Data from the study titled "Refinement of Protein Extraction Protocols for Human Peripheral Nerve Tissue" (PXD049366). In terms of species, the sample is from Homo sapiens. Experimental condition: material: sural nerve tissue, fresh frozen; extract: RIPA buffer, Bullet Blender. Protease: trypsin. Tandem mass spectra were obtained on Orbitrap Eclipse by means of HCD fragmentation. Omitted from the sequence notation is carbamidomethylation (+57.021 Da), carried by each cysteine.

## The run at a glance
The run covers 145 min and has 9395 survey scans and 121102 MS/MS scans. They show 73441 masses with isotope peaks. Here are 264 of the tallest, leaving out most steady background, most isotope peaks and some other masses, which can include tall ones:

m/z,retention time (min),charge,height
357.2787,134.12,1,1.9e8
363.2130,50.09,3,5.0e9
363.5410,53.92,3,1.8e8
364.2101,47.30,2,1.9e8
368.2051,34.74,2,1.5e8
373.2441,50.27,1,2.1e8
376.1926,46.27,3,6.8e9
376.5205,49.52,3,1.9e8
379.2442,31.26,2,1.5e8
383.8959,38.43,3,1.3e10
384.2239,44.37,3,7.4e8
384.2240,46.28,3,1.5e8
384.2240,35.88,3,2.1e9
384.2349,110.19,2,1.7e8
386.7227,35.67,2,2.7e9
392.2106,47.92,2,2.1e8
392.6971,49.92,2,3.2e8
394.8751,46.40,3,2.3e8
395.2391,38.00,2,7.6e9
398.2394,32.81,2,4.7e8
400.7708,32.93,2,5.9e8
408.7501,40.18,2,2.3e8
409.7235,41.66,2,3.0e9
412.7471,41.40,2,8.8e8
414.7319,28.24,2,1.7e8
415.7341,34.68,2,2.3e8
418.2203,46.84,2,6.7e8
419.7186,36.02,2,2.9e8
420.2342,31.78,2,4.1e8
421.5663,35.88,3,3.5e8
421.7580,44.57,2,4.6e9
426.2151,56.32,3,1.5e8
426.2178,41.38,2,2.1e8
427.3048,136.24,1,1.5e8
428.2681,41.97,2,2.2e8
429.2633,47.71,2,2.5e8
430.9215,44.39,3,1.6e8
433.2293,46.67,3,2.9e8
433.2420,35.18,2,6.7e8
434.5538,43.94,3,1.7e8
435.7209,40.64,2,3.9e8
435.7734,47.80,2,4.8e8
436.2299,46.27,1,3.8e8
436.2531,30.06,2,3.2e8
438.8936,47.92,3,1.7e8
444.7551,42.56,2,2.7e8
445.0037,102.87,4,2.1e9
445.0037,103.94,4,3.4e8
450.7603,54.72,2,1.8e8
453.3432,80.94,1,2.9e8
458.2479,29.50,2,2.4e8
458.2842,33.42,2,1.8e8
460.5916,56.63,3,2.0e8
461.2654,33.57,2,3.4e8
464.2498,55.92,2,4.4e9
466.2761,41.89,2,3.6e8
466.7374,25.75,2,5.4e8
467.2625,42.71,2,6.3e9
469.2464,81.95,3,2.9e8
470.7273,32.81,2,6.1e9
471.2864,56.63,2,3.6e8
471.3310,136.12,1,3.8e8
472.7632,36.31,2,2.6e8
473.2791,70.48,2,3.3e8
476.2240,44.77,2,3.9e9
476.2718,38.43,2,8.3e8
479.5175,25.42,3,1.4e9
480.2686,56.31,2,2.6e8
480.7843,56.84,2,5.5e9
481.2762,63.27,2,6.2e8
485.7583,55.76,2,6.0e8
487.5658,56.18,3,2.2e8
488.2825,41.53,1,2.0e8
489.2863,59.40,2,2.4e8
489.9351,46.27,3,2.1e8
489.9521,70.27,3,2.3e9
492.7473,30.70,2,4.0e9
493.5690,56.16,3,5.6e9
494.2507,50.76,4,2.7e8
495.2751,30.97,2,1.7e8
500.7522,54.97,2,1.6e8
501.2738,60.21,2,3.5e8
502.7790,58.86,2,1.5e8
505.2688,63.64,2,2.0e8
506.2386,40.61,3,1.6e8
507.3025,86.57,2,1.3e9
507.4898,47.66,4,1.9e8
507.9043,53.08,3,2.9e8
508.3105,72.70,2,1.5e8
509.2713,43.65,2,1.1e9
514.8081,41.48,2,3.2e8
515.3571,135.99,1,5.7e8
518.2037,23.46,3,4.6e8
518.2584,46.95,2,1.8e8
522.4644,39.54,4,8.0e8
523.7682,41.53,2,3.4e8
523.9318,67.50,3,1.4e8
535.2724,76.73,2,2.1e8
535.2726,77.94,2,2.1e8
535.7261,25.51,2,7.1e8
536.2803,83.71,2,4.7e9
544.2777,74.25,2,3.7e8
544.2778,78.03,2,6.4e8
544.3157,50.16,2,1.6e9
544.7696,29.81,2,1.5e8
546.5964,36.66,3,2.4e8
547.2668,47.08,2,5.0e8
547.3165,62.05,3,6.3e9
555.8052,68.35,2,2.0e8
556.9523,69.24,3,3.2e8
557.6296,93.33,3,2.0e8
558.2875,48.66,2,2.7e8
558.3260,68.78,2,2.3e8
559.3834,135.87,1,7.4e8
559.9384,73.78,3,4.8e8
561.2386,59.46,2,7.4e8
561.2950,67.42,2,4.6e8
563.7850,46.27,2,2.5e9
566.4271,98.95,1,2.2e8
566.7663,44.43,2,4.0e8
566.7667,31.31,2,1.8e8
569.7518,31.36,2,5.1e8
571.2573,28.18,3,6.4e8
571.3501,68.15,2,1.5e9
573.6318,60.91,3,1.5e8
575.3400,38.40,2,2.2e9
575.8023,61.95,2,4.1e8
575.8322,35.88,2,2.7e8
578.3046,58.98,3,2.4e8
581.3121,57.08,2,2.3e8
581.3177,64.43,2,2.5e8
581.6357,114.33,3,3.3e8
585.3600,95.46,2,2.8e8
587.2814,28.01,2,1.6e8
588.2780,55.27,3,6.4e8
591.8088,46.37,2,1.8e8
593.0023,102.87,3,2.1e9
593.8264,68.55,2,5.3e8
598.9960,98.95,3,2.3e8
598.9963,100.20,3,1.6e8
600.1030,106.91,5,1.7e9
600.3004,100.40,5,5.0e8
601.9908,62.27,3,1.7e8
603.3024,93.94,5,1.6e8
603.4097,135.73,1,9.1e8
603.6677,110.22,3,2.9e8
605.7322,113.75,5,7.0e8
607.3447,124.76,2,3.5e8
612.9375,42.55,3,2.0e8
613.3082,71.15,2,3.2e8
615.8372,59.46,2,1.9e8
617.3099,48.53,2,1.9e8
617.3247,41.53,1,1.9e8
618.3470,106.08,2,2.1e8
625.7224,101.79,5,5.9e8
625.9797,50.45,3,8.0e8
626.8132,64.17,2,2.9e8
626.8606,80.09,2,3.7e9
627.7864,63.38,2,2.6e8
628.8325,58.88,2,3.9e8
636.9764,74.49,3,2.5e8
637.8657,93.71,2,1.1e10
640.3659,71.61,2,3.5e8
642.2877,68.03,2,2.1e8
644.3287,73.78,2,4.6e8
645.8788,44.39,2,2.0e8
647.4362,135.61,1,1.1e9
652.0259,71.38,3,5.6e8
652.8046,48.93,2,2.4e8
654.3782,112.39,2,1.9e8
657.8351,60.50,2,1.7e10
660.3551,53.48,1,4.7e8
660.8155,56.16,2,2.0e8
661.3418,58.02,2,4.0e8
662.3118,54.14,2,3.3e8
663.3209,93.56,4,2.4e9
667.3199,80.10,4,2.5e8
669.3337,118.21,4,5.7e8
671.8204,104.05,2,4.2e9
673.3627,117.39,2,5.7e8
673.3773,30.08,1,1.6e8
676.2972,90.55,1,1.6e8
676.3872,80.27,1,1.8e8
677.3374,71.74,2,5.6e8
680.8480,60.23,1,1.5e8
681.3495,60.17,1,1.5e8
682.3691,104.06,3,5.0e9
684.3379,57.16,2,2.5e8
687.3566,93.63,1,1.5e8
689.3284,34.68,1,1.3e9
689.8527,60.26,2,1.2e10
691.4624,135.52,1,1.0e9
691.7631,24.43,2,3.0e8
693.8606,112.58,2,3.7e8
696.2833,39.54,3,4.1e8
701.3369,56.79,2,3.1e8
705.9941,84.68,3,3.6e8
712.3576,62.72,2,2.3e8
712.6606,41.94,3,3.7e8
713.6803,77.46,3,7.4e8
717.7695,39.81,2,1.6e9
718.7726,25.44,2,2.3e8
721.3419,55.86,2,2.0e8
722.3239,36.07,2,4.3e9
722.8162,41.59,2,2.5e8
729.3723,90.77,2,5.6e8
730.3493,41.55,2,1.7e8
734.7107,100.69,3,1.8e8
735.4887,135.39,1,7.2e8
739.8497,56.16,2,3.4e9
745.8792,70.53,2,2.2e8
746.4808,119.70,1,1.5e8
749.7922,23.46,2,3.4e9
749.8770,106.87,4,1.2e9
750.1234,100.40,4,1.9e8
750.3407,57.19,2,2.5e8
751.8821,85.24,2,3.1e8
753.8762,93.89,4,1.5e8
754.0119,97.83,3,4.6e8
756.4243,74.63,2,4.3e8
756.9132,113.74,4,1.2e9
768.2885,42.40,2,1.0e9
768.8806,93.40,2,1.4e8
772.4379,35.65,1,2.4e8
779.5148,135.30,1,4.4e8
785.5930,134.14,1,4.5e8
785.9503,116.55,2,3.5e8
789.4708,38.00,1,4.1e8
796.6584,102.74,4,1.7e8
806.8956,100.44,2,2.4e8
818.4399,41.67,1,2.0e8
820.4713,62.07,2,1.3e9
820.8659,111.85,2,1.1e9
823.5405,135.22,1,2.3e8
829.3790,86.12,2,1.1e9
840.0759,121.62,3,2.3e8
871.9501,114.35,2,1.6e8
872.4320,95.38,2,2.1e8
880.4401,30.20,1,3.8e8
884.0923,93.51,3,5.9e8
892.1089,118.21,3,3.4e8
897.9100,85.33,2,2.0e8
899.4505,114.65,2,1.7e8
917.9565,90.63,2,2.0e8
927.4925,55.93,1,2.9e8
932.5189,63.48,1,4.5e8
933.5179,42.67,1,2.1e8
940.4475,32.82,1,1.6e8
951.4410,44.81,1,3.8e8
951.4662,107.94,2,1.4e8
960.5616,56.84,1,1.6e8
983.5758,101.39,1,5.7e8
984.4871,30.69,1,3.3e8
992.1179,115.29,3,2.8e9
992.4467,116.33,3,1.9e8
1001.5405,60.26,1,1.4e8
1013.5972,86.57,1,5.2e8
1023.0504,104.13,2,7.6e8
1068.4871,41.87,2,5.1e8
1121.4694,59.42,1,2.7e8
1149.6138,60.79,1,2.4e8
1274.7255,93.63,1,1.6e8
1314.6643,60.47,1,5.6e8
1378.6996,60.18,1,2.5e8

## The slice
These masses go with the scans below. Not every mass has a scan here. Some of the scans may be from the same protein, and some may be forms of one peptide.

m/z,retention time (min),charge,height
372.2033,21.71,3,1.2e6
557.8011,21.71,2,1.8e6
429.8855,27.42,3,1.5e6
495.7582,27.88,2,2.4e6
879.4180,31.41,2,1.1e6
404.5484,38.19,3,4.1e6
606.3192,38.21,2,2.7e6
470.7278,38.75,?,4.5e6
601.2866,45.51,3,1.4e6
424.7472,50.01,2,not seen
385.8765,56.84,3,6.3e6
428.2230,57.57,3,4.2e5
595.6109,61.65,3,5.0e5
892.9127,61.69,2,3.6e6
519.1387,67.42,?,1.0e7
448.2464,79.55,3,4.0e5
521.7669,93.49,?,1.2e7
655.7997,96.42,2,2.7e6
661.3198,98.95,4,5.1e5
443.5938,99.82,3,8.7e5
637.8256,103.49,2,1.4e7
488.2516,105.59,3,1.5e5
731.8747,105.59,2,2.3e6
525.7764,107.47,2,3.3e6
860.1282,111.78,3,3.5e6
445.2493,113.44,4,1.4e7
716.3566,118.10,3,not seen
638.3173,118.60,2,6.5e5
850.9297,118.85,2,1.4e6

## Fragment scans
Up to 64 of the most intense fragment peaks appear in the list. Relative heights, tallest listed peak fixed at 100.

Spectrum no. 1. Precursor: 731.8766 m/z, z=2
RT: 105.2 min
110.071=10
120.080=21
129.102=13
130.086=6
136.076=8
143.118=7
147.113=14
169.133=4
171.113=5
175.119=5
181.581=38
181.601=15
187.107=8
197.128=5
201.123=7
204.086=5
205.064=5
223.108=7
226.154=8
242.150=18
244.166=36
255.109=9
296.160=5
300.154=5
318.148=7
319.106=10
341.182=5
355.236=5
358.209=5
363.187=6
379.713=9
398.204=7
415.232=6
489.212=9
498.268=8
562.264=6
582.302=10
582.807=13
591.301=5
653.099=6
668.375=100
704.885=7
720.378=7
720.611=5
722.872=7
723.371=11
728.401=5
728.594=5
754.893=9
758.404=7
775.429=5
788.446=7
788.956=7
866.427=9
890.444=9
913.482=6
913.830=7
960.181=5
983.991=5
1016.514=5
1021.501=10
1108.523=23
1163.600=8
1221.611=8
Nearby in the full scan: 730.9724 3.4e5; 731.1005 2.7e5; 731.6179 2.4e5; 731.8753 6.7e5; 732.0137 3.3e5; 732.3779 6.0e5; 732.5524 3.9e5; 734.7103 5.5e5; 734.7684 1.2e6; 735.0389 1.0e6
Call: GALLSMDALDLTDK
Reliability: 0.99
Not ruled out: n/a
Fragment assignments:
- 147.113: y(1) +K
- 363.187: y(3) +TD
- 591.301: y(5) +DL
- 775.429: y(7) +AL
- 890.444: y(8) +D
- 1021.501: y(9) +M
- 1108.523: y(10) +S
- 1221.611: y(11) +L
- 242.150: b(3) +GAL
- 355.236: b(4) +L
- 129.102: y(1)-H2O
- 130.086: y(1)-NH3
- 758.404: y(7)-NH3
- 722.872: precursor-H2O(2+)
- 723.371: precursor-NH3(2+)

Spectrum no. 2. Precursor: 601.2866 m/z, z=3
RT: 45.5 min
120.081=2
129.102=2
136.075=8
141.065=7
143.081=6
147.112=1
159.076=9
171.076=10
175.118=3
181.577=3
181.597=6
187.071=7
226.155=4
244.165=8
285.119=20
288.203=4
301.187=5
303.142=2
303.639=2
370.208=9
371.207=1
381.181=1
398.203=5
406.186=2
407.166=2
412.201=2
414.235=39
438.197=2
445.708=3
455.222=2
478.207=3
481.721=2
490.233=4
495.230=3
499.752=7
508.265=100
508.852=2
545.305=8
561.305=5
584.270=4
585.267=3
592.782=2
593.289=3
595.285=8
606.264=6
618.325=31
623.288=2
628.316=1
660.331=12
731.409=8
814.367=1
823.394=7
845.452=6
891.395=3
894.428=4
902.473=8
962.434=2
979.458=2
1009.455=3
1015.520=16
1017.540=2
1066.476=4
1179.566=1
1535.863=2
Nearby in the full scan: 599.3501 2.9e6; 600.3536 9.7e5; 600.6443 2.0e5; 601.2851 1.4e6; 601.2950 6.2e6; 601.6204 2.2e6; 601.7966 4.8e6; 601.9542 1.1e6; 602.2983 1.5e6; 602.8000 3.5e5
Call: QASHAQLGDAYDQEIR
Reliability: 0.99
Not ruled out: n/a
Fragment assignments:
- 175.118: y(1) +R
- 288.203: y(2) +I
- 545.305: y(4) +QE
- 660.331: y(5) +D
- 823.394: y(6) +Y
- 412.201: y(6)(2+)
- 894.428: y(7) +A
- 1009.455: y(8) +D
- 1066.476: y(9) +G
- 1179.566: y(10) +L
- 495.230: b(5)
- 623.288: b(6) +Q
- 979.458: b(10)
- 490.233: b(10)(2+)
- 814.367: b(15)(2+)
- 406.186: b(4)-H2O
- 407.166: b(4)-NH3
- 478.207: b(5)-NH3
- 606.264: b(6)-NH3
- 303.142: b(6)-H2O(2+)
- 303.639: b(6)-NH3(2+)
- 891.395: b(9)-NH3
- 445.708: b(9)-H2O(2+)
- 962.434: b(10)-NH3
- 481.721: b(10)-NH3(2+)
- 595.285: precursor-H2O(3+)
- 370.208: internal AQLG
- 136.075: imm. Y

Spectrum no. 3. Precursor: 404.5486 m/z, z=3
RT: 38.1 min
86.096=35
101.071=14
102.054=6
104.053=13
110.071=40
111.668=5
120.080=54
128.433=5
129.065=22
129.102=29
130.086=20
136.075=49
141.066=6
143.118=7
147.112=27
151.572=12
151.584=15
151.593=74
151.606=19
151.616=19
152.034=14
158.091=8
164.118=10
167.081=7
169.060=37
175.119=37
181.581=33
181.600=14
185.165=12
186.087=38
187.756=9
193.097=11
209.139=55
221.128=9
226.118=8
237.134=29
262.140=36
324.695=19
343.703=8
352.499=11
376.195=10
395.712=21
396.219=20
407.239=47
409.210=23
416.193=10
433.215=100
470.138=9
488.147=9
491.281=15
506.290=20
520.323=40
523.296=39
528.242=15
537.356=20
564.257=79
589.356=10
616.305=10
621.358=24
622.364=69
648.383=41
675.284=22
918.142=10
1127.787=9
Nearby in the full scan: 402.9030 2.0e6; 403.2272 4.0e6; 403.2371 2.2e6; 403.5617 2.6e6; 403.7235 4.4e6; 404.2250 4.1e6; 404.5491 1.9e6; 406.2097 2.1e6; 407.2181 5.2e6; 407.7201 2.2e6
Call: HVIGLQMGSNR
Reliability: 0.99
Not ruled out: n/a
Fragment assignments:
- 175.119: y(1) +R
- 376.195: y(3) +SN
- 433.215: y(4) +G
- 564.257: y(5) +M
- 237.134: b(2) +HV
- 407.239: b(4) +IG
- 520.323: b(5) +L
- 648.383: b(6) +Q
- 324.695: b(6)(2+)
- 158.091: y(1)-NH3
- 416.193: y(4)-NH3
- 675.284: y(6)-NH3
- 209.139: a(2)
- 86.096: imm. L/I
- 101.071: imm. Q
- 104.053: imm. M
- 110.071: imm. H

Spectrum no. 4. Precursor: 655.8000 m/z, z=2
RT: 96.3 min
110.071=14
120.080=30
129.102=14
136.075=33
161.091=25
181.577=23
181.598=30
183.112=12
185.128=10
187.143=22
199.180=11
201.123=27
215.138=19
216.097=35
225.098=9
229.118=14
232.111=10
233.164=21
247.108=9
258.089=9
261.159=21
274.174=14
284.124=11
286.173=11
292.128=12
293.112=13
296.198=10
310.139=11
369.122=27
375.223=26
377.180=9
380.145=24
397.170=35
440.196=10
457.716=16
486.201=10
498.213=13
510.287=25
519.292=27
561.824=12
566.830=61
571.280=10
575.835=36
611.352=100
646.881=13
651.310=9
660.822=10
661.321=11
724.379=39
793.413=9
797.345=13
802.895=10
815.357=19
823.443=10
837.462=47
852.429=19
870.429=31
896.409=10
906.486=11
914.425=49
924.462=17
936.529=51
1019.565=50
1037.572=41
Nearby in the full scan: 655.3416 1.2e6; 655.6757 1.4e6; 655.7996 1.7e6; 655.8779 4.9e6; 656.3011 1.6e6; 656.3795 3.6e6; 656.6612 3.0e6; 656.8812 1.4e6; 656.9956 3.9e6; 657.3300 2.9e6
Call: EPCVESLVSQY
Reliability: 0.99
Not ruled out: n/a
Fragment assignments:
- 310.139: y(2) +QY
- 397.170: y(3) +S
- 924.462: y(8)
- 486.201: b(4)
- 815.357: b(7) +ESL
- 914.425: b(8) +V
- 292.128: y(2)-H2O
- 293.112: y(2)-NH3
- 380.145: y(3)-NH3
- 369.122: b(3)-H2O
- 797.345: b(7)-H2O
- 896.409: b(8)-H2O
- 136.075: imm. Y

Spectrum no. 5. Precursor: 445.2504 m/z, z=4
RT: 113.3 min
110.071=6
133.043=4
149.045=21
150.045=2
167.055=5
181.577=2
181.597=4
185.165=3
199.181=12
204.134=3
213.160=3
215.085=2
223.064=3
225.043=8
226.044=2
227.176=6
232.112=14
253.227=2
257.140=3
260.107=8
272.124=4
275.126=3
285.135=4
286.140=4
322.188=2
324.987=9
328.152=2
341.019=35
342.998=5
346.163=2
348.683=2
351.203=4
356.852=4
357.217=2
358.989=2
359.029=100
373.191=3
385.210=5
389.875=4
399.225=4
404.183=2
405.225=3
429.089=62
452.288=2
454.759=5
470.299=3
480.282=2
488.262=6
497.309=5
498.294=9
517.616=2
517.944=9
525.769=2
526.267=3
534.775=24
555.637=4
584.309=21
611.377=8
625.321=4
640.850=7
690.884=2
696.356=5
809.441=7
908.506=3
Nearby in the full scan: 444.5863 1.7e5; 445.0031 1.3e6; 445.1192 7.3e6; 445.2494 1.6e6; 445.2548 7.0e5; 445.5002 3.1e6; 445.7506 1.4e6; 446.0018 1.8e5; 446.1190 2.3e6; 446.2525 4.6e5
Call: LLGNVLVCVLAHHFGK isolated at M+1
Reliability: 0.90
Not ruled out: n/a
Fragment assignments:
- 204.134: y(2) +GK
- 351.203: y(3) +F
- 488.262: y(4) +H
- 625.321: y(5) +H
- 696.356: y(6) +A
- 348.683: y(6)(2+)
- 809.441: y(7) +L
- 405.225: y(7)(2+)
- 908.506: y(8) +V
- 454.759: y(8)(2+)
- 534.775: y(9)(2+) +C
- 356.852: y(9)(3+)
- 584.309: y(10)(2+) +V
- 389.875: y(10)(3+)
- 640.850: y(11)(2+) +L
- 517.616: y(14)(3+) +GNV
- 227.176: b(2) +LL
- 497.309: b(5) +GNV
- 526.267: y(9)-NH3(2+)
- 480.282: b(5)-NH3
- 199.181: a(2)
- 322.188: internal LAH
- 346.163: internal AHH
- 373.191: internal LVC
- 110.071: imm. H
- 133.043: imm. C(cam)

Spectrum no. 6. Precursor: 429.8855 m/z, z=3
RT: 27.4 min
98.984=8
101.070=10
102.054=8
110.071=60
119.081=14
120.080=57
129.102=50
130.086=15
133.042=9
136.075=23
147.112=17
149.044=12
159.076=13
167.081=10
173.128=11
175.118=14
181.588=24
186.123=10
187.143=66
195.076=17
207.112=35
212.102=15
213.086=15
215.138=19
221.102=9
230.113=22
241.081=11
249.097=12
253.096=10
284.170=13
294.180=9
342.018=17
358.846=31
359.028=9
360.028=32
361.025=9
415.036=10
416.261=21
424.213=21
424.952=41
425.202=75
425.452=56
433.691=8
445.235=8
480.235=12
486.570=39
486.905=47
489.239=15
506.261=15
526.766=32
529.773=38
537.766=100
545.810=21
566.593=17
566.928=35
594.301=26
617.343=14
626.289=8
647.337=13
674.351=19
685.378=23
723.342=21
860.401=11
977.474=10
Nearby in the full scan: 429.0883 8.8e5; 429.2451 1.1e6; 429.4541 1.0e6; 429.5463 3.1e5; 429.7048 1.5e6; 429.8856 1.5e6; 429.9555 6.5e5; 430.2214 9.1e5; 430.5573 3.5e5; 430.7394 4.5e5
Call: TQVVHESFQGR
Reliability: 0.99
Not ruled out: n/a
Fragment assignments:
- 175.118: y(1) +R
- 594.301: y(5)
- 723.342: y(6) +E
- 860.401: y(7) +H
- 480.235: y(8)(2+) +V
- 529.773: y(9)(2+) +V
- 230.113: b(2) +TQ
- 212.102: b(2)-H2O
- 213.086: b(2)-NH3
- 424.213: precursor-NH3(3+)
- 101.070: imm. Q
- 102.054: imm. E
- 110.071: imm. H
- 120.080: imm. F

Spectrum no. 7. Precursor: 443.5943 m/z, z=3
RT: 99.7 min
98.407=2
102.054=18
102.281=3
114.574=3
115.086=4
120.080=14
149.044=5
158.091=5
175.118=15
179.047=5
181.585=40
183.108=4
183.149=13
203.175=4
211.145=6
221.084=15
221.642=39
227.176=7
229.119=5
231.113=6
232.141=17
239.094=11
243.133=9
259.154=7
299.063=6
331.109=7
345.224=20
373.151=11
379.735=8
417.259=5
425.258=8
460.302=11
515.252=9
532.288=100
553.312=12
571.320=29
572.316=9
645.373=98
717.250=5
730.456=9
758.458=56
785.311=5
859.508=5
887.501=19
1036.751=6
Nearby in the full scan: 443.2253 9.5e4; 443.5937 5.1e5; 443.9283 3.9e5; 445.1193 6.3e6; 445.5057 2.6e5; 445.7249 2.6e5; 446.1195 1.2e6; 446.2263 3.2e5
Call: RFLDLLEPLGR
Reliability: 0.99
Not ruled out: n/a
Fragment assignments:
- 175.118: y(1) +R
- 232.141: y(2) +G
- 345.224: y(3) +L
- 221.642: y(4)(2+) +P
- 571.320: y(5) +E
- 417.259: b(3) +RFL
- 532.288: b(4) +D
- 645.373: b(5) +L
- 758.458: b(6) +L
- 379.735: b(6)(2+)
- 887.501: b(7) +E
- 158.091: y(1)-NH3
- 553.312: y(5)-H2O
- 859.508: a(7)
- 183.149: internal PL-CO
- 211.145: internal PL
- 227.176: internal LL
- 229.119: internal LD
- 243.133: internal LE
- 102.054: imm. E
- 120.080: imm. F

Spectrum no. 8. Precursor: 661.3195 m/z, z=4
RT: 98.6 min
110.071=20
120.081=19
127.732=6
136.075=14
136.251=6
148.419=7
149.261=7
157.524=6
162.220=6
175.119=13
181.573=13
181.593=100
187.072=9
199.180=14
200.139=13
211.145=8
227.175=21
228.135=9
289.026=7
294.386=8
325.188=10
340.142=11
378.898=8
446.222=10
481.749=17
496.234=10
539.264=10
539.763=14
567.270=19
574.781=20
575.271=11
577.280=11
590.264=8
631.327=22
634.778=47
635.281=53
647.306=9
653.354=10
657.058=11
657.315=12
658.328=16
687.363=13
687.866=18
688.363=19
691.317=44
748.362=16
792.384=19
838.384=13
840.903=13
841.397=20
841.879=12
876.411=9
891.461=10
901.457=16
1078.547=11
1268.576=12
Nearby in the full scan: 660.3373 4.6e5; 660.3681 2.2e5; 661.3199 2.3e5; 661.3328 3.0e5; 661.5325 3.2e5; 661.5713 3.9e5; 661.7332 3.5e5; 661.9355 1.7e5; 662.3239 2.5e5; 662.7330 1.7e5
Call: NLMHAPQVADAILGNQMFTHYDR
Reliability: 0.99
Not ruled out: n/a
Fragment assignments:
- 175.119: y(1) +R
- 590.264: y(4) +HYD
- 691.317: y(5) +T
- 838.384: y(6) +F
- 634.778: y(10)(2+)
- 840.903: y(14)(2+)
- 876.411: y(15)(2+) +A
- 228.135: b(2) +NL
- 496.234: b(4) +MH
- 567.270: b(5) +A
- 792.384: b(7) +PQ
- 891.461: b(8) +V
- 481.749: b(9)(2+) +A
- 539.264: b(10)(2+) +D
- 574.781: b(11)(2+) +A
- 631.327: b(12)(2+) +I
- 687.866: b(13)(2+) +L
- 647.306: b(6)-NH3
- 200.139: a(2)
- 657.058: precursor-NH3(4+)
- 187.072: internal AD
- 199.180: internal IL-CO
- 227.175: internal IL
- 325.188: internal PQV
- 340.142: internal MHA
- 110.071: imm. H
- 120.081: imm. F
- 136.075: imm. Y
- 635.281: y(10)(2+)+i
- 657.315: precursor-NH3(4+)+i
- 688.363: b(13)(2+)+i

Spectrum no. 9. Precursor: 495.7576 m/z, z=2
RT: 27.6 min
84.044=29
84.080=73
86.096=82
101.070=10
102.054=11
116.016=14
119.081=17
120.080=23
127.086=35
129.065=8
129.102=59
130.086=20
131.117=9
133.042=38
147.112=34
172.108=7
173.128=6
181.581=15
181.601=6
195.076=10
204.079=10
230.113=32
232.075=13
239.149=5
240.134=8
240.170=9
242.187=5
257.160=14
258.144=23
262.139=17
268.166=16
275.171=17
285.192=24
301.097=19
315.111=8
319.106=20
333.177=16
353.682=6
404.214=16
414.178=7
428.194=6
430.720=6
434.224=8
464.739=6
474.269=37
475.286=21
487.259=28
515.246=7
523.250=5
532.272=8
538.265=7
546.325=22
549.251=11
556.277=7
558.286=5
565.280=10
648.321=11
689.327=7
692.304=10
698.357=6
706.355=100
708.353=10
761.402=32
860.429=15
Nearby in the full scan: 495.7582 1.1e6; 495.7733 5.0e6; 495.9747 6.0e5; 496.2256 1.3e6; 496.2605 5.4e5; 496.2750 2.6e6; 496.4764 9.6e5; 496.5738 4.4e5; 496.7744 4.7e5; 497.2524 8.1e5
Call: TQLVDTADK
Reliability: 0.99
Not ruled out: n/a
Fragment assignments:
- 147.112: y(1) +K
- 262.139: y(2) +D
- 333.177: y(3) +A
- 434.224: y(4) +T
- 549.251: y(5) +D
- 648.321: y(6) +V
- 761.402: y(7) +L
- 230.113: b(2) +TQ
- 129.102: y(1)-H2O
- 130.086: y(1)-NH3
- 84.044: imm. Q-NH3
- 84.080: imm. K-NH3
- 86.096: imm. L/I
- 101.070: imm. Q

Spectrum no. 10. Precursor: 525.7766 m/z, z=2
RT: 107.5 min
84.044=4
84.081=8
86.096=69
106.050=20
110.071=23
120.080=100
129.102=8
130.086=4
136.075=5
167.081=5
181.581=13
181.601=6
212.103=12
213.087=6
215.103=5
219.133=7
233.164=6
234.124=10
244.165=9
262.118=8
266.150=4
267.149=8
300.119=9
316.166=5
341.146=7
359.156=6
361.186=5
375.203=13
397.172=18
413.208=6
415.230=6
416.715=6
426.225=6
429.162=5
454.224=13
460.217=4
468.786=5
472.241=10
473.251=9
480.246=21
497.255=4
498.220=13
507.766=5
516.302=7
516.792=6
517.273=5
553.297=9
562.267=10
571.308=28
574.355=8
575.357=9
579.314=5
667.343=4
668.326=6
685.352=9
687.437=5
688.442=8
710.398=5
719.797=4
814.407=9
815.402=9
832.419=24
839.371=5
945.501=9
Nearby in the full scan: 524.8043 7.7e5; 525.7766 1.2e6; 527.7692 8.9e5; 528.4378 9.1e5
Call: AGTELVNFLS
Reliability: 0.99
Not ruled out: n/a
Fragment assignments:
- 106.050: y(1) +S
- 219.133: y(2) +L
- 480.246: y(4) +NF
- 579.314: y(5) +V
- 359.156: b(4)
- 472.241: b(5) +L
- 571.308: b(6) +V
- 685.352: b(7) +N
- 832.419: b(8) +F
- 945.501: b(9) +L
- 212.103: b(3)-H2O
- 341.146: b(4)-H2O
- 454.224: b(5)-H2O
- 553.297: b(6)-H2O
- 667.343: b(7)-H2O
- 668.326: b(7)-NH3
- 814.407: b(8)-H2O
- 815.402: b(8)-NH3
- 234.124: internal NF-CO
- 262.118: internal NF
- 361.186: internal VNF
- 375.203: internal NFL
- 84.044: imm. E-H2O
- 86.096: imm. L/I
- 120.080: imm. F

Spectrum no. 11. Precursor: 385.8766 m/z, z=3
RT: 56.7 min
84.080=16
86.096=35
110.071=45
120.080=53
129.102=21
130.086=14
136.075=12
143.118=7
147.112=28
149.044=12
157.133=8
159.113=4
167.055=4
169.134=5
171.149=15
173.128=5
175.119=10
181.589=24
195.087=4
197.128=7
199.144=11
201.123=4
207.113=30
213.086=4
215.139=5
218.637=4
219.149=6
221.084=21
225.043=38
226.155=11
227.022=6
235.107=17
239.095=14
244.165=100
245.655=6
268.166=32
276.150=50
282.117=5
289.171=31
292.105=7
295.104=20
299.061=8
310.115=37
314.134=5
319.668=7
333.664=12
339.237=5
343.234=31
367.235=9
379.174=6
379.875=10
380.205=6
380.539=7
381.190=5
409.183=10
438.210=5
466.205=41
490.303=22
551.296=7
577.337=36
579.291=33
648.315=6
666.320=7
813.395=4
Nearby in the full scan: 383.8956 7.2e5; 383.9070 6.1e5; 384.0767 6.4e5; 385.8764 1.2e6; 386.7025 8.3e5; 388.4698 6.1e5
Call: N(deam)GHVGISFVPK
Reliability: 0.98
Not ruled out: n/a
Fragment assignments:
- 147.112: y(1) +K
- 244.165: y(2) +P
- 343.234: y(3) +V
- 490.303: y(4) +F
- 245.655: y(4)(2+)
- 577.337: y(5) +S
- 289.171: y(5)(2+)
- 310.115: b(3) +N(deam)GH
- 409.183: b(4) +V
- 466.205: b(5) +G
- 579.291: b(6) +I
- 666.320: b(7) +S
- 333.664: b(7)(2+)
- 813.395: b(8) +F
- 129.102: y(1)-H2O
- 130.086: y(1)-NH3
- 226.155: y(2)-H2O
- 292.105: b(3)-H2O
- 648.315: b(7)-H2O
- 282.117: a(3)
- 381.190: a(4)
- 438.210: a(5)
- 551.296: a(6)
- 379.875: precursor-H2O(3+)
- 380.205: precursor-NH3(3+)
- 169.134: internal VP-CO
- 173.128: internal IS-CO
- 195.087: internal GH
- 197.128: internal VP
- 201.123: internal IS
- 207.113: internal SF-CO
- 235.107: internal SF
- 84.080: imm. K-NH3
- 86.096: imm. L/I
- 110.071: imm. H
- 120.080: imm. F
- 380.539: precursor-NH3(3+)+i

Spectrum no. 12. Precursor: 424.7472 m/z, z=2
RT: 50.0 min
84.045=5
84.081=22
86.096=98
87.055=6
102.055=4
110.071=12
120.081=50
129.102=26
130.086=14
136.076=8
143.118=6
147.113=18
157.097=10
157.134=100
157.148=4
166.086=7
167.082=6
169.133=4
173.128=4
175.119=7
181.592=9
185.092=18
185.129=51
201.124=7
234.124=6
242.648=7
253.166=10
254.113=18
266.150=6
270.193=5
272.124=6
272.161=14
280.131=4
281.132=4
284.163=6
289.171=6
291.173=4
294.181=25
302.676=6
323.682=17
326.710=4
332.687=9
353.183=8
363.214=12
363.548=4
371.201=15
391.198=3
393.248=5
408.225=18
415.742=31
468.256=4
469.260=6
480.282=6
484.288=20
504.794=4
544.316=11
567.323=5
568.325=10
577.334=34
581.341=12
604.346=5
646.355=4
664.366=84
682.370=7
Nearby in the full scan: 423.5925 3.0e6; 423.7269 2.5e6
Call: ALSPSVFK
Reliability: 0.99
Not ruled out: n/a
Fragment assignments:
- 147.113: y(1) +K
- 294.181: y(2) +F
- 393.248: y(3) +V
- 480.282: y(4) +S
- 577.334: y(5) +P
- 289.171: y(5)(2+)
- 664.366: y(6) +S
- 332.687: y(6)(2+)
- 185.129: b(2) +AL
- 272.161: b(3) +S
- 129.102: y(1)-H2O
- 130.086: y(1)-NH3
- 646.355: y(6)-H2O
- 323.682: y(6)-H2O(2+)
- 157.134: a(2)
- 415.742: precursor-H2O(2+)
- 157.097: internal SP-CO
- 167.082: internal SP-H2O
- 173.128: internal LS-CO
- 185.092: internal SP
- 201.124: internal LS
- 254.113: internal SPS-H2O
- 266.150: internal PSV-H2O
- 272.124: internal SPS
- 284.163: internal PSV
- 84.081: imm. K-NH3
- 86.096: imm. L/I
- 120.081: imm. F

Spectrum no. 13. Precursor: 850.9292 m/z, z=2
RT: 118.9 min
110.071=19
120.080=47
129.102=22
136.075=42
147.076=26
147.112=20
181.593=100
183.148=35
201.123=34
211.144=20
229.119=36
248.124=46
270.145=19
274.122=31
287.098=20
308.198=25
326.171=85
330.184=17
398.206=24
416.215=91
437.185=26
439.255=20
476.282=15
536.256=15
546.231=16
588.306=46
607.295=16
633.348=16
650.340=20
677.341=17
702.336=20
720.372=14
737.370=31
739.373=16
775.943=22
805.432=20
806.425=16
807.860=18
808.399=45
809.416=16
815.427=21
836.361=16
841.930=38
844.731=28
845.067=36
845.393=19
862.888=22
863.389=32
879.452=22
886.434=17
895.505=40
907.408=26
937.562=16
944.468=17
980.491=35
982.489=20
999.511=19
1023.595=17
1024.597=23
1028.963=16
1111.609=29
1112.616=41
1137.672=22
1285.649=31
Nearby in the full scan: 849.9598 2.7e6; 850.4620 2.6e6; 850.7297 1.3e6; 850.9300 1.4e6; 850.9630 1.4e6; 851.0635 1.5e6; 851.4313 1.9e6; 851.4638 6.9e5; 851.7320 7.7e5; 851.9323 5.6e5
Call: AELQM(ox)LLEEEIPGGR
Reliability: 0.90
Not ruled out: n/a
Fragment assignments:
- 886.434: y(8)
- 999.511: y(9) +L
- 1112.616: y(10) +L
- 702.336: b(6)
- 815.427: b(7) +L
- 944.468: b(8) +E
- 739.373: y(7)-H2O
- 982.489: y(9)-NH3
- 841.930: precursor-H2O(2+)
Probable second peptide in the scan: LCYVALDFEQEMATAASSSSLEK (3+, m/z 850.73): y(1) 147.112, b(2) 274.122, b(3) 437.185, b(4) 536.256, b(6) 720.372, y(7) 737.370, y(8) 808.399, y(10) 980.491

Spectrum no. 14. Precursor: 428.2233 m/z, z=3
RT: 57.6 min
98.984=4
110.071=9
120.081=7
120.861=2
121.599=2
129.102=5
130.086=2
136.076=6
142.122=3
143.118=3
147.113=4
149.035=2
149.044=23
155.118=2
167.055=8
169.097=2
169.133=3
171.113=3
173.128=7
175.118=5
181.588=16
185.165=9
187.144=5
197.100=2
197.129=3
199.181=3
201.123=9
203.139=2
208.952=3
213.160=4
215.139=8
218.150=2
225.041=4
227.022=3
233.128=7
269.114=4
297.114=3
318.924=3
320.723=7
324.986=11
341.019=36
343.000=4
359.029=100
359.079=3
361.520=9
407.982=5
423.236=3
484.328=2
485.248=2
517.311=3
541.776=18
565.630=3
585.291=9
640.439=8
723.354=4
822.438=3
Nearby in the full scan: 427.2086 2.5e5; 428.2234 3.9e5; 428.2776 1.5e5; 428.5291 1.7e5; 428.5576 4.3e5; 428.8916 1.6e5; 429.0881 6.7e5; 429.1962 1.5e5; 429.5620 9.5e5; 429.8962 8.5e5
Call: LSPYVHYTFR
Reliability: 0.75
Not ruled out: something unlisted (confidence 0.25)
Fragment assignments:
- 175.118: y(1) +R
- 423.236: y(3) +TF
- 723.354: y(5) +HY
- 822.438: y(6) +V
- 541.776: y(8)(2+) +PY
- 361.520: y(8)(3+)
- 585.291: y(9)(2+) +S
- 201.123: b(2) +LS
- 173.128: a(2)
- 110.071: imm. H
- 120.081: imm. F
- 136.076: imm. Y

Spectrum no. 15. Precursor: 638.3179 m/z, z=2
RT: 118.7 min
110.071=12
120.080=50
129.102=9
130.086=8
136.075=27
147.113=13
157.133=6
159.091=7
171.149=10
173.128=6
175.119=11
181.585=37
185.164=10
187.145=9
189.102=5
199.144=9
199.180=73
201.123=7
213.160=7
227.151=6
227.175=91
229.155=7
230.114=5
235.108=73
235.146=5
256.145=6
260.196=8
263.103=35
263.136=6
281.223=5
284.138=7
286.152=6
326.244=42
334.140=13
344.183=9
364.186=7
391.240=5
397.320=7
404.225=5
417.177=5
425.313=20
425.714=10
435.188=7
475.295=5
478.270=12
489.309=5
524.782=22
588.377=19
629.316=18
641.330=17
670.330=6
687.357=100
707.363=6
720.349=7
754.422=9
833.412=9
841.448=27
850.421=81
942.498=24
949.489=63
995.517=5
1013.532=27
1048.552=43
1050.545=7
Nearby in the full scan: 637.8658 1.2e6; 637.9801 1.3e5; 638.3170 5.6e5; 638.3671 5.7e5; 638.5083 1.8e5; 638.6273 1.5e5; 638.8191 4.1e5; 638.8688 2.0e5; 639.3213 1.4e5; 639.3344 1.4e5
Call: N(deam)FATSLYSMIK
Reliability: 0.98
Not ruled out: n/a
Fragment assignments:
- 147.113: y(1) +K
- 260.196: y(2) +I
- 391.240: y(3) +M
- 478.270: y(4) +S
- 641.330: y(5) +Y
- 754.422: y(6) +L
- 841.448: y(7) +S
- 942.498: y(8) +T
- 1013.532: y(9) +A
- 263.103: b(2) +N(deam)F
- 334.140: b(3) +A
- 435.188: b(4) +T
- 129.102: y(1)-H2O
- 130.086: y(1)-NH3
- 995.517: y(9)-H2O
- 417.177: b(4)-H2O
- 235.108: a(2)
- 629.316: precursor-H2O(2+)
- 364.186: internal SLY
- 120.080: imm. F
- 136.075: imm. Y

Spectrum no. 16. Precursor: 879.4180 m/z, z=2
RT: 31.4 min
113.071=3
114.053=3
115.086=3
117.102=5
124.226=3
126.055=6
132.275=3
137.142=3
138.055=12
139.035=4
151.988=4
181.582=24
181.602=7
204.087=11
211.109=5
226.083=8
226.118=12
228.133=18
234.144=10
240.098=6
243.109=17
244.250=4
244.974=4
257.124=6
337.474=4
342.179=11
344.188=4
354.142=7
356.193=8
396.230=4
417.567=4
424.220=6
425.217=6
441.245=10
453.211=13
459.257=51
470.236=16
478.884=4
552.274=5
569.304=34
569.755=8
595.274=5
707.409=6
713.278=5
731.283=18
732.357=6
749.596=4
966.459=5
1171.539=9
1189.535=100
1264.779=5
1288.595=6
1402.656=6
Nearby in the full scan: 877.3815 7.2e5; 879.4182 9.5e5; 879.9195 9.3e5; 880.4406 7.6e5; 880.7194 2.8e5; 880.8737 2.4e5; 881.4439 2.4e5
Call: VQQNVPSGTDTGDPQSK
Reliability: 0.90
Not ruled out: n/a
Fragment assignments:
- 234.144: y(2) +SK
- 459.257: y(4) +PQ
- 732.357: y(7) +TGD
- 1189.535: y(12)
- 595.274: y(12)(2+)
- 1288.595: y(13) +V
- 1402.656: y(14) +N
- 228.133: b(2) +VQ
- 356.193: b(3) +Q
- 470.236: b(4) +N
- 569.304: b(5) +V
- 344.188: y(3)-H2O
- 441.245: y(4)-H2O
- 1171.539: y(12)-H2O
- 211.109: b(2)-NH3
- 453.211: b(4)-NH3
- 552.274: b(5)-NH3
- 226.118: internal PQ
- 243.109: internal QN
- 257.124: internal QQ
- 342.179: internal QNV

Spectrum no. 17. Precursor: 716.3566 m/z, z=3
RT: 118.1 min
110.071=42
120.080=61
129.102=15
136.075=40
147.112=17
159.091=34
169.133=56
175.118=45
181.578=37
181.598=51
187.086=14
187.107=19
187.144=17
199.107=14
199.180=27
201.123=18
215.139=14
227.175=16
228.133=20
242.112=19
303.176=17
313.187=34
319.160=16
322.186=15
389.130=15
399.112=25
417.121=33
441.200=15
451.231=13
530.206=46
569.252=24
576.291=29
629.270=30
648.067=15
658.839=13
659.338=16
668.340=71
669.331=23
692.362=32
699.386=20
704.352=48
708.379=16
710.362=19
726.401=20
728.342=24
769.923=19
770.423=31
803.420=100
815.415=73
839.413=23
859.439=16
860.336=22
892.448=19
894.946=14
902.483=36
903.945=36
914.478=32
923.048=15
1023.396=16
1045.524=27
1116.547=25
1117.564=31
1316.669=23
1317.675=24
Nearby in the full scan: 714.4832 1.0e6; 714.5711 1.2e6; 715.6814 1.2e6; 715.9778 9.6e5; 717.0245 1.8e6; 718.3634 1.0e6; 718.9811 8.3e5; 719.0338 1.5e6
Call: SGPVEDFVSLAMVGGHLEFR
Reliability: 0.99
Not ruled out: n/a
Fragment assignments:
- 175.118: y(1) +R
- 322.186: y(2) +F
- 451.231: y(3) +E
- 815.415: y(7)
- 914.478: y(8) +V
- 1045.524: y(9) +M
- 1116.547: y(10) +A
- 1316.669: y(12) +SL
- 658.839: y(12)(2+)
- 708.379: y(13)(2+) +V
- 839.413: y(15)(2+) +DF
- 903.945: y(16)(2+) +E
- 668.340: y(18)(3+) +PV
- 242.112: b(3) +SGP
- 894.946: y(16)-H2O(2+)
- 710.362: precursor-H2O(3+)
- 110.071: imm. H
- 120.080: imm. F
- 659.338: y(12)(2+)+i
- 1317.675: y(12)+i

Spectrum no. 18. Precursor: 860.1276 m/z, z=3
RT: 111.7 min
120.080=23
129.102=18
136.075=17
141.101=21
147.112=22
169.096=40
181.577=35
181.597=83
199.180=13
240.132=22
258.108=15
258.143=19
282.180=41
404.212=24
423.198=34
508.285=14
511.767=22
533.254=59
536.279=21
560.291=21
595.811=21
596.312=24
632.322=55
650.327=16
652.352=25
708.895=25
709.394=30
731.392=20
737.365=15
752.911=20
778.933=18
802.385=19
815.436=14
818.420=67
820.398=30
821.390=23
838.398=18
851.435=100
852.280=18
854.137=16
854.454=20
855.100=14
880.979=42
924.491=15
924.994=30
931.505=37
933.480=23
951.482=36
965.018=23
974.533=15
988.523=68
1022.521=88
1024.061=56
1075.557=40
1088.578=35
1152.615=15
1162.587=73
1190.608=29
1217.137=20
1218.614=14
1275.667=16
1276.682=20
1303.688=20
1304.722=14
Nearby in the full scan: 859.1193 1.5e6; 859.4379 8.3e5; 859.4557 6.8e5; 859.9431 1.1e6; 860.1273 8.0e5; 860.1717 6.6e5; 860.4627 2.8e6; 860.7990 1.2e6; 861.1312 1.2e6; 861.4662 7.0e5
Call: AVDHINSTIAPALISSGLSVVEQEK
Reliability: 0.99
Not ruled out: n/a
Fragment assignments:
- 147.112: y(1) +K
- 404.212: y(3) +QE
- 533.254: y(4) +E
- 632.322: y(5) +V
- 731.392: y(6) +V
- 818.420: y(7) +S
- 931.505: y(8) +L
- 988.523: y(9) +G
- 1075.557: y(10) +S
- 1162.587: y(11) +S
- 1275.667: y(12) +I
- 778.933: y(15)(2+) +PAL
- 965.018: y(19)(2+)
- 423.198: b(4)
- 536.279: b(5) +I
- 650.327: b(6) +N
- 737.365: b(7) +S
- 838.398: b(8) +T
- 951.482: b(9) +I
- 1022.521: b(10) +A
- 511.767: b(10)(2+)
- 560.291: b(11)(2+) +P
- 1190.608: b(12) +A
- 595.811: b(12)(2+)
- 1303.688: b(13) +L
- 652.352: b(13)(2+)
- 708.895: b(14)(2+) +I
- 880.979: b(18)(2+)
- 924.491: b(19)(2+) +S
- 129.102: y(1)-H2O
- 820.398: b(8)-H2O
- 933.480: b(9)-H2O
- 815.436: b(17)-H2O(2+)
- 258.143: a(3)
- 508.285: a(5)
- 854.454: precursor-NH3(3+)
- 141.101: internal AP-CO
- 169.096: internal AP
- 240.132: internal APA
- 258.108: internal EQ
- 282.180: internal IAP
- 596.312: b(12)(2+)+i
- 709.394: b(14)(2+)+i
- 924.994: b(19)(2+)+i

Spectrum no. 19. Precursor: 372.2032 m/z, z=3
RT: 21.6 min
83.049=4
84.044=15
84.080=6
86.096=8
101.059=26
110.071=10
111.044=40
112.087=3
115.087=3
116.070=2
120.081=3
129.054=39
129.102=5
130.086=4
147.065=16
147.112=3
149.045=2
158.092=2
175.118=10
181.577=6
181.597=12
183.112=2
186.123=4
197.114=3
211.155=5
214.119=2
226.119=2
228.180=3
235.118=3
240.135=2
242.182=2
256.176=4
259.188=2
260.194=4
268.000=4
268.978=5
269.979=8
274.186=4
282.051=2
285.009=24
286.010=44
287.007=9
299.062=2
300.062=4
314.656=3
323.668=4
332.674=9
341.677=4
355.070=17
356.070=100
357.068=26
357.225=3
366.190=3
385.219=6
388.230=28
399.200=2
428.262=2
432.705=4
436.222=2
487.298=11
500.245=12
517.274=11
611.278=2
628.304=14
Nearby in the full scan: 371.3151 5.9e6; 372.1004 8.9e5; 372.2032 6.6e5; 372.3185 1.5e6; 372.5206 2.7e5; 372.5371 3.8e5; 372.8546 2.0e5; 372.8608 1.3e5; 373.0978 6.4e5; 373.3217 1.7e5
Call: RVEDQVNVR
Reliability: 0.99
Not ruled out: n/a
Fragment assignments:
- 175.118: y(1) +R
- 274.186: y(2) +V
- 388.230: y(3) +N
- 487.298: y(4) +V
- 256.176: b(2) +RV
- 385.219: b(3) +E
- 500.245: b(4) +D
- 628.304: b(5) +Q
- 314.656: b(5)(2+)
- 158.092: y(1)-NH3
- 120.081: b(2)-NH3(2+)
- 611.278: b(5)-NH3
- 228.180: a(2)
- 357.225: a(3)
- 84.044: imm. E-H2O
- 112.087: imm. R-NH3

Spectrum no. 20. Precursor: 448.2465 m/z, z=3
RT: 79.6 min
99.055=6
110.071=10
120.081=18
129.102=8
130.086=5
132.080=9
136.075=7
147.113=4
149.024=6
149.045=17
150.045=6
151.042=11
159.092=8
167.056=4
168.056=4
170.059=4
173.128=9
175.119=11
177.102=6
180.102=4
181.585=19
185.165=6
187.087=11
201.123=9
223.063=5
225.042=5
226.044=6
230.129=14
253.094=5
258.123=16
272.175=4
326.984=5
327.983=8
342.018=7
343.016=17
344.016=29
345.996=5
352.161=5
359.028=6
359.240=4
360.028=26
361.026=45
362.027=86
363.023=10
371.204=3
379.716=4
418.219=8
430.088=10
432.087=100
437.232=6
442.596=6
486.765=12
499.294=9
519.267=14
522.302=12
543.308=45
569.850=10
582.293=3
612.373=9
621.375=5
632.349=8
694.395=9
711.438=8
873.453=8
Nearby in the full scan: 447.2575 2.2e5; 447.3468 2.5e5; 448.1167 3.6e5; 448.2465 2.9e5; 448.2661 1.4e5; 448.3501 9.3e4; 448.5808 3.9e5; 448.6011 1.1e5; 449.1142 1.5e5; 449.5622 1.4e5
Call: AWLVDHVYAIR
Reliability: 0.99
Not ruled out: n/a
Fragment assignments:
- 175.119: y(1) +R
- 359.240: y(3) +AI
- 522.302: y(4) +Y
- 621.375: y(5) +V
- 379.716: y(6)(2+) +H
- 873.453: y(7) +D
- 437.232: y(7)(2+)
- 486.765: y(8)(2+) +V
- 543.308: y(9)(2+) +L
- 258.123: b(2) +AW
- 371.204: b(3) +L
- 519.267: b(9)-H2O(2+)
- 230.129: a(2)
- 352.161: internal VDH
- 110.071: imm. H
- 136.075: imm. Y
- 159.092: imm. W

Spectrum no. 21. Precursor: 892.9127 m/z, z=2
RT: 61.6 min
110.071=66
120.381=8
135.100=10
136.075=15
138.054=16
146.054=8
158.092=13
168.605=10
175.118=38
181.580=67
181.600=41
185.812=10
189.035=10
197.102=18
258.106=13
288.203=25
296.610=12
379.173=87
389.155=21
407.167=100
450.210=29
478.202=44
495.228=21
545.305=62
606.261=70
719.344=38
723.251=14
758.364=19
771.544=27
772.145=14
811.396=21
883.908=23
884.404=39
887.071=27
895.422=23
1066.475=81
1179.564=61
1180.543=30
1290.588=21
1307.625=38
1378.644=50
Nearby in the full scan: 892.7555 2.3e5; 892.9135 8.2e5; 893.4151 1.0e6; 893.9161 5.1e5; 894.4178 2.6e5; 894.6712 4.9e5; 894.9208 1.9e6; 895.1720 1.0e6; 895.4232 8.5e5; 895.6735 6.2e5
Compared with scan 2, this peptide measures about 17.03 Da lighter. Recurring here: scan 2's y(1), y(2), y(4), y(9) and y(10). Shifted by that mass: scan 2's b(5) to 478.202, b(6) to 606.261.
Call: (pyro)-QASHAQLGDAYDQEIR
Reliability: 0.99
Not ruled out: n/a
Fragment assignments:
- 175.118: y(1) +R
- 288.203: y(2) +I
- 545.305: y(4) +QE
- 1066.475: y(9)
- 1179.564: y(10) +L
- 1307.625: y(11) +Q
- 1378.644: y(12) +A
- 758.364: y(13)(2+) +H
- 407.167: b(4)
- 478.202: b(5) +A
- 606.261: b(6) +Q
- 719.344: b(7) +L
- 158.092: y(1)-NH3
- 1290.588: y(11)-NH3
- 389.155: b(4)-H2O
- 379.173: a(4)
- 450.210: a(5)
- 883.908: precursor-H2O(2+)
- 884.404: precursor-NH3(2+)
- 258.106: internal QE
- 110.071: imm. H
- 136.075: imm. Y

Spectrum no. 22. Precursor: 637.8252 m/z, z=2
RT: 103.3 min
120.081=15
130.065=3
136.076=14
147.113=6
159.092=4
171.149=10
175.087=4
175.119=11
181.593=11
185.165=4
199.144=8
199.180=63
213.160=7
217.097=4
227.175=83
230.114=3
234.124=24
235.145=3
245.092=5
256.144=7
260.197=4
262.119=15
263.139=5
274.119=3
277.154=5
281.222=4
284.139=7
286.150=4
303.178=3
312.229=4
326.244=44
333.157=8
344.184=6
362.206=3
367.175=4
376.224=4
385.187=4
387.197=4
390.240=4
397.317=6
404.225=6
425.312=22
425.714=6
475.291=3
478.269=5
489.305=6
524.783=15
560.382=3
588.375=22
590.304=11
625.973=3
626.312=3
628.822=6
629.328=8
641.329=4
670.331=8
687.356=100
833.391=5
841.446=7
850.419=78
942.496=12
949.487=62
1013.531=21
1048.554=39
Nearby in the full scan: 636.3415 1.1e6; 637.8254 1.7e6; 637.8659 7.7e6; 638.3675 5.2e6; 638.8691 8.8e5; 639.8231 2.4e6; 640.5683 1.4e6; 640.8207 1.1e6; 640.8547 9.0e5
Against scan 15, this peptide measures about 0.99 Da lighter. The peaks in common include scan 15's y(1), y(2), y(4), y(5), y(7), y(8) and y(9). Moved by the same mass: scan 15's b(2) to 262.119, b(3) to 333.157.
Call: NFATSLYSMIK
Reliability: 0.99
Not ruled out: n/a
Fragment assignments:
- 147.113: y(1) +K
- 260.197: y(2) +I
- 478.269: y(4) +SM
- 641.329: y(5) +Y
- 841.446: y(7) +SL
- 942.496: y(8) +T
- 1013.531: y(9) +A
- 262.119: b(2) +NF
- 333.157: b(3) +A
- 245.092: b(2)-NH3
- 234.124: a(2)
- 628.822: precursor-H2O(2+)
- 120.081: imm. F
- 136.076: imm. Y
- 629.328: precursor-H2O(2+)+i
Probable second peptide in the scan: LLVVYPWTQR (2+, m/z 637.87): y(1) 175.119, b(2) 227.175, y(2) 303.178, b(3) 326.244, y(3) 404.225, b(4) 425.312, b(5) 588.375, y(4) 590.304, y(5) 687.356, y(6) 850.419, y(7) 949.487, y(8) 1048.554

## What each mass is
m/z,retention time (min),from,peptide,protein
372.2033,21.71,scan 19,RVEDQVNVR,SPTB
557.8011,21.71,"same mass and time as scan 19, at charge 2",RVEDQVNVR,SPTB
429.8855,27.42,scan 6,TQVVHESFQGR,MAG
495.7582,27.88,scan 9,TQLVDTADK,SPTB
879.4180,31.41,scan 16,VQQNVPSGTDTGDPQSK,APOL1
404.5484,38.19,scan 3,HVIGLQMGSNR,TAGLN
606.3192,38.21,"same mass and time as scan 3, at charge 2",HVIGLQMGSNR,TAGLN
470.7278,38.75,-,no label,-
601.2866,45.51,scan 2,QASHAQLGDAYDQEIR,NEFM
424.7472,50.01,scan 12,ALSPSVFK,SERPING1
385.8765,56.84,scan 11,N(deam)GHVGISFVPK,FLNA
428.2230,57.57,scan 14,LSPYVHYTFR (uncertain),"L1CAM, if the peptide is right"
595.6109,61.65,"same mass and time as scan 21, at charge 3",(pyro)-QASHAQLGDAYDQEIR,NEFM
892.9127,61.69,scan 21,(pyro)-QASHAQLGDAYDQEIR,NEFM
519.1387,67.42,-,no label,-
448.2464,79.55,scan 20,AWLVDHVYAIR,PPP2R1A (or a close relative)
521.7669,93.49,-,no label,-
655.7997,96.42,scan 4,EPCVESLVSQY,APOA2
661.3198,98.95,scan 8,NLMHAPQVADAILGNQMFTHYDR,CLTC
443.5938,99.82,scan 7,RFLDLLEPLGR,SPTB
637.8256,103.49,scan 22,NFATSLYSMIK,ANXA5
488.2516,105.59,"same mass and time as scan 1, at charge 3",GALLSMDALDLTDK,PYCARD
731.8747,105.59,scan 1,GALLSMDALDLTDK,PYCARD
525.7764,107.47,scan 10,AGTELVNFLS,APOA2
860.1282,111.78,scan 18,AVDHINSTIAPALISSGLSVVEQEK,ENO2
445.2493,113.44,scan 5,LLGNVLVCVLAHHFGK isolated at M+1,HBB (or a close relative)
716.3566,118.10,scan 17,SGPVEDFVSLAMVGGHLEFR,HSPG2
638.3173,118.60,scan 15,N(deam)FATSLYSMIK,ANXA5
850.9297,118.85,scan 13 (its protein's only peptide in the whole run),AELQM(ox)LLEEEIPGGR,ABI2 (rests on one peptide)

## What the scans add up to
- Scans 4 and 10: 2 peptides of Apolipoprotein A-II (APOA2, P02652). These scans cover residues 27-37 and 79-88 of its 100 residues.
- Scans 7, 9 and 19: 3 peptides of Spectrin beta chain, erythrocytic (SPTB, P11277). These scans cover residues 1423-1431, 1459-1469 and 1897-1905 of its 2137 residues.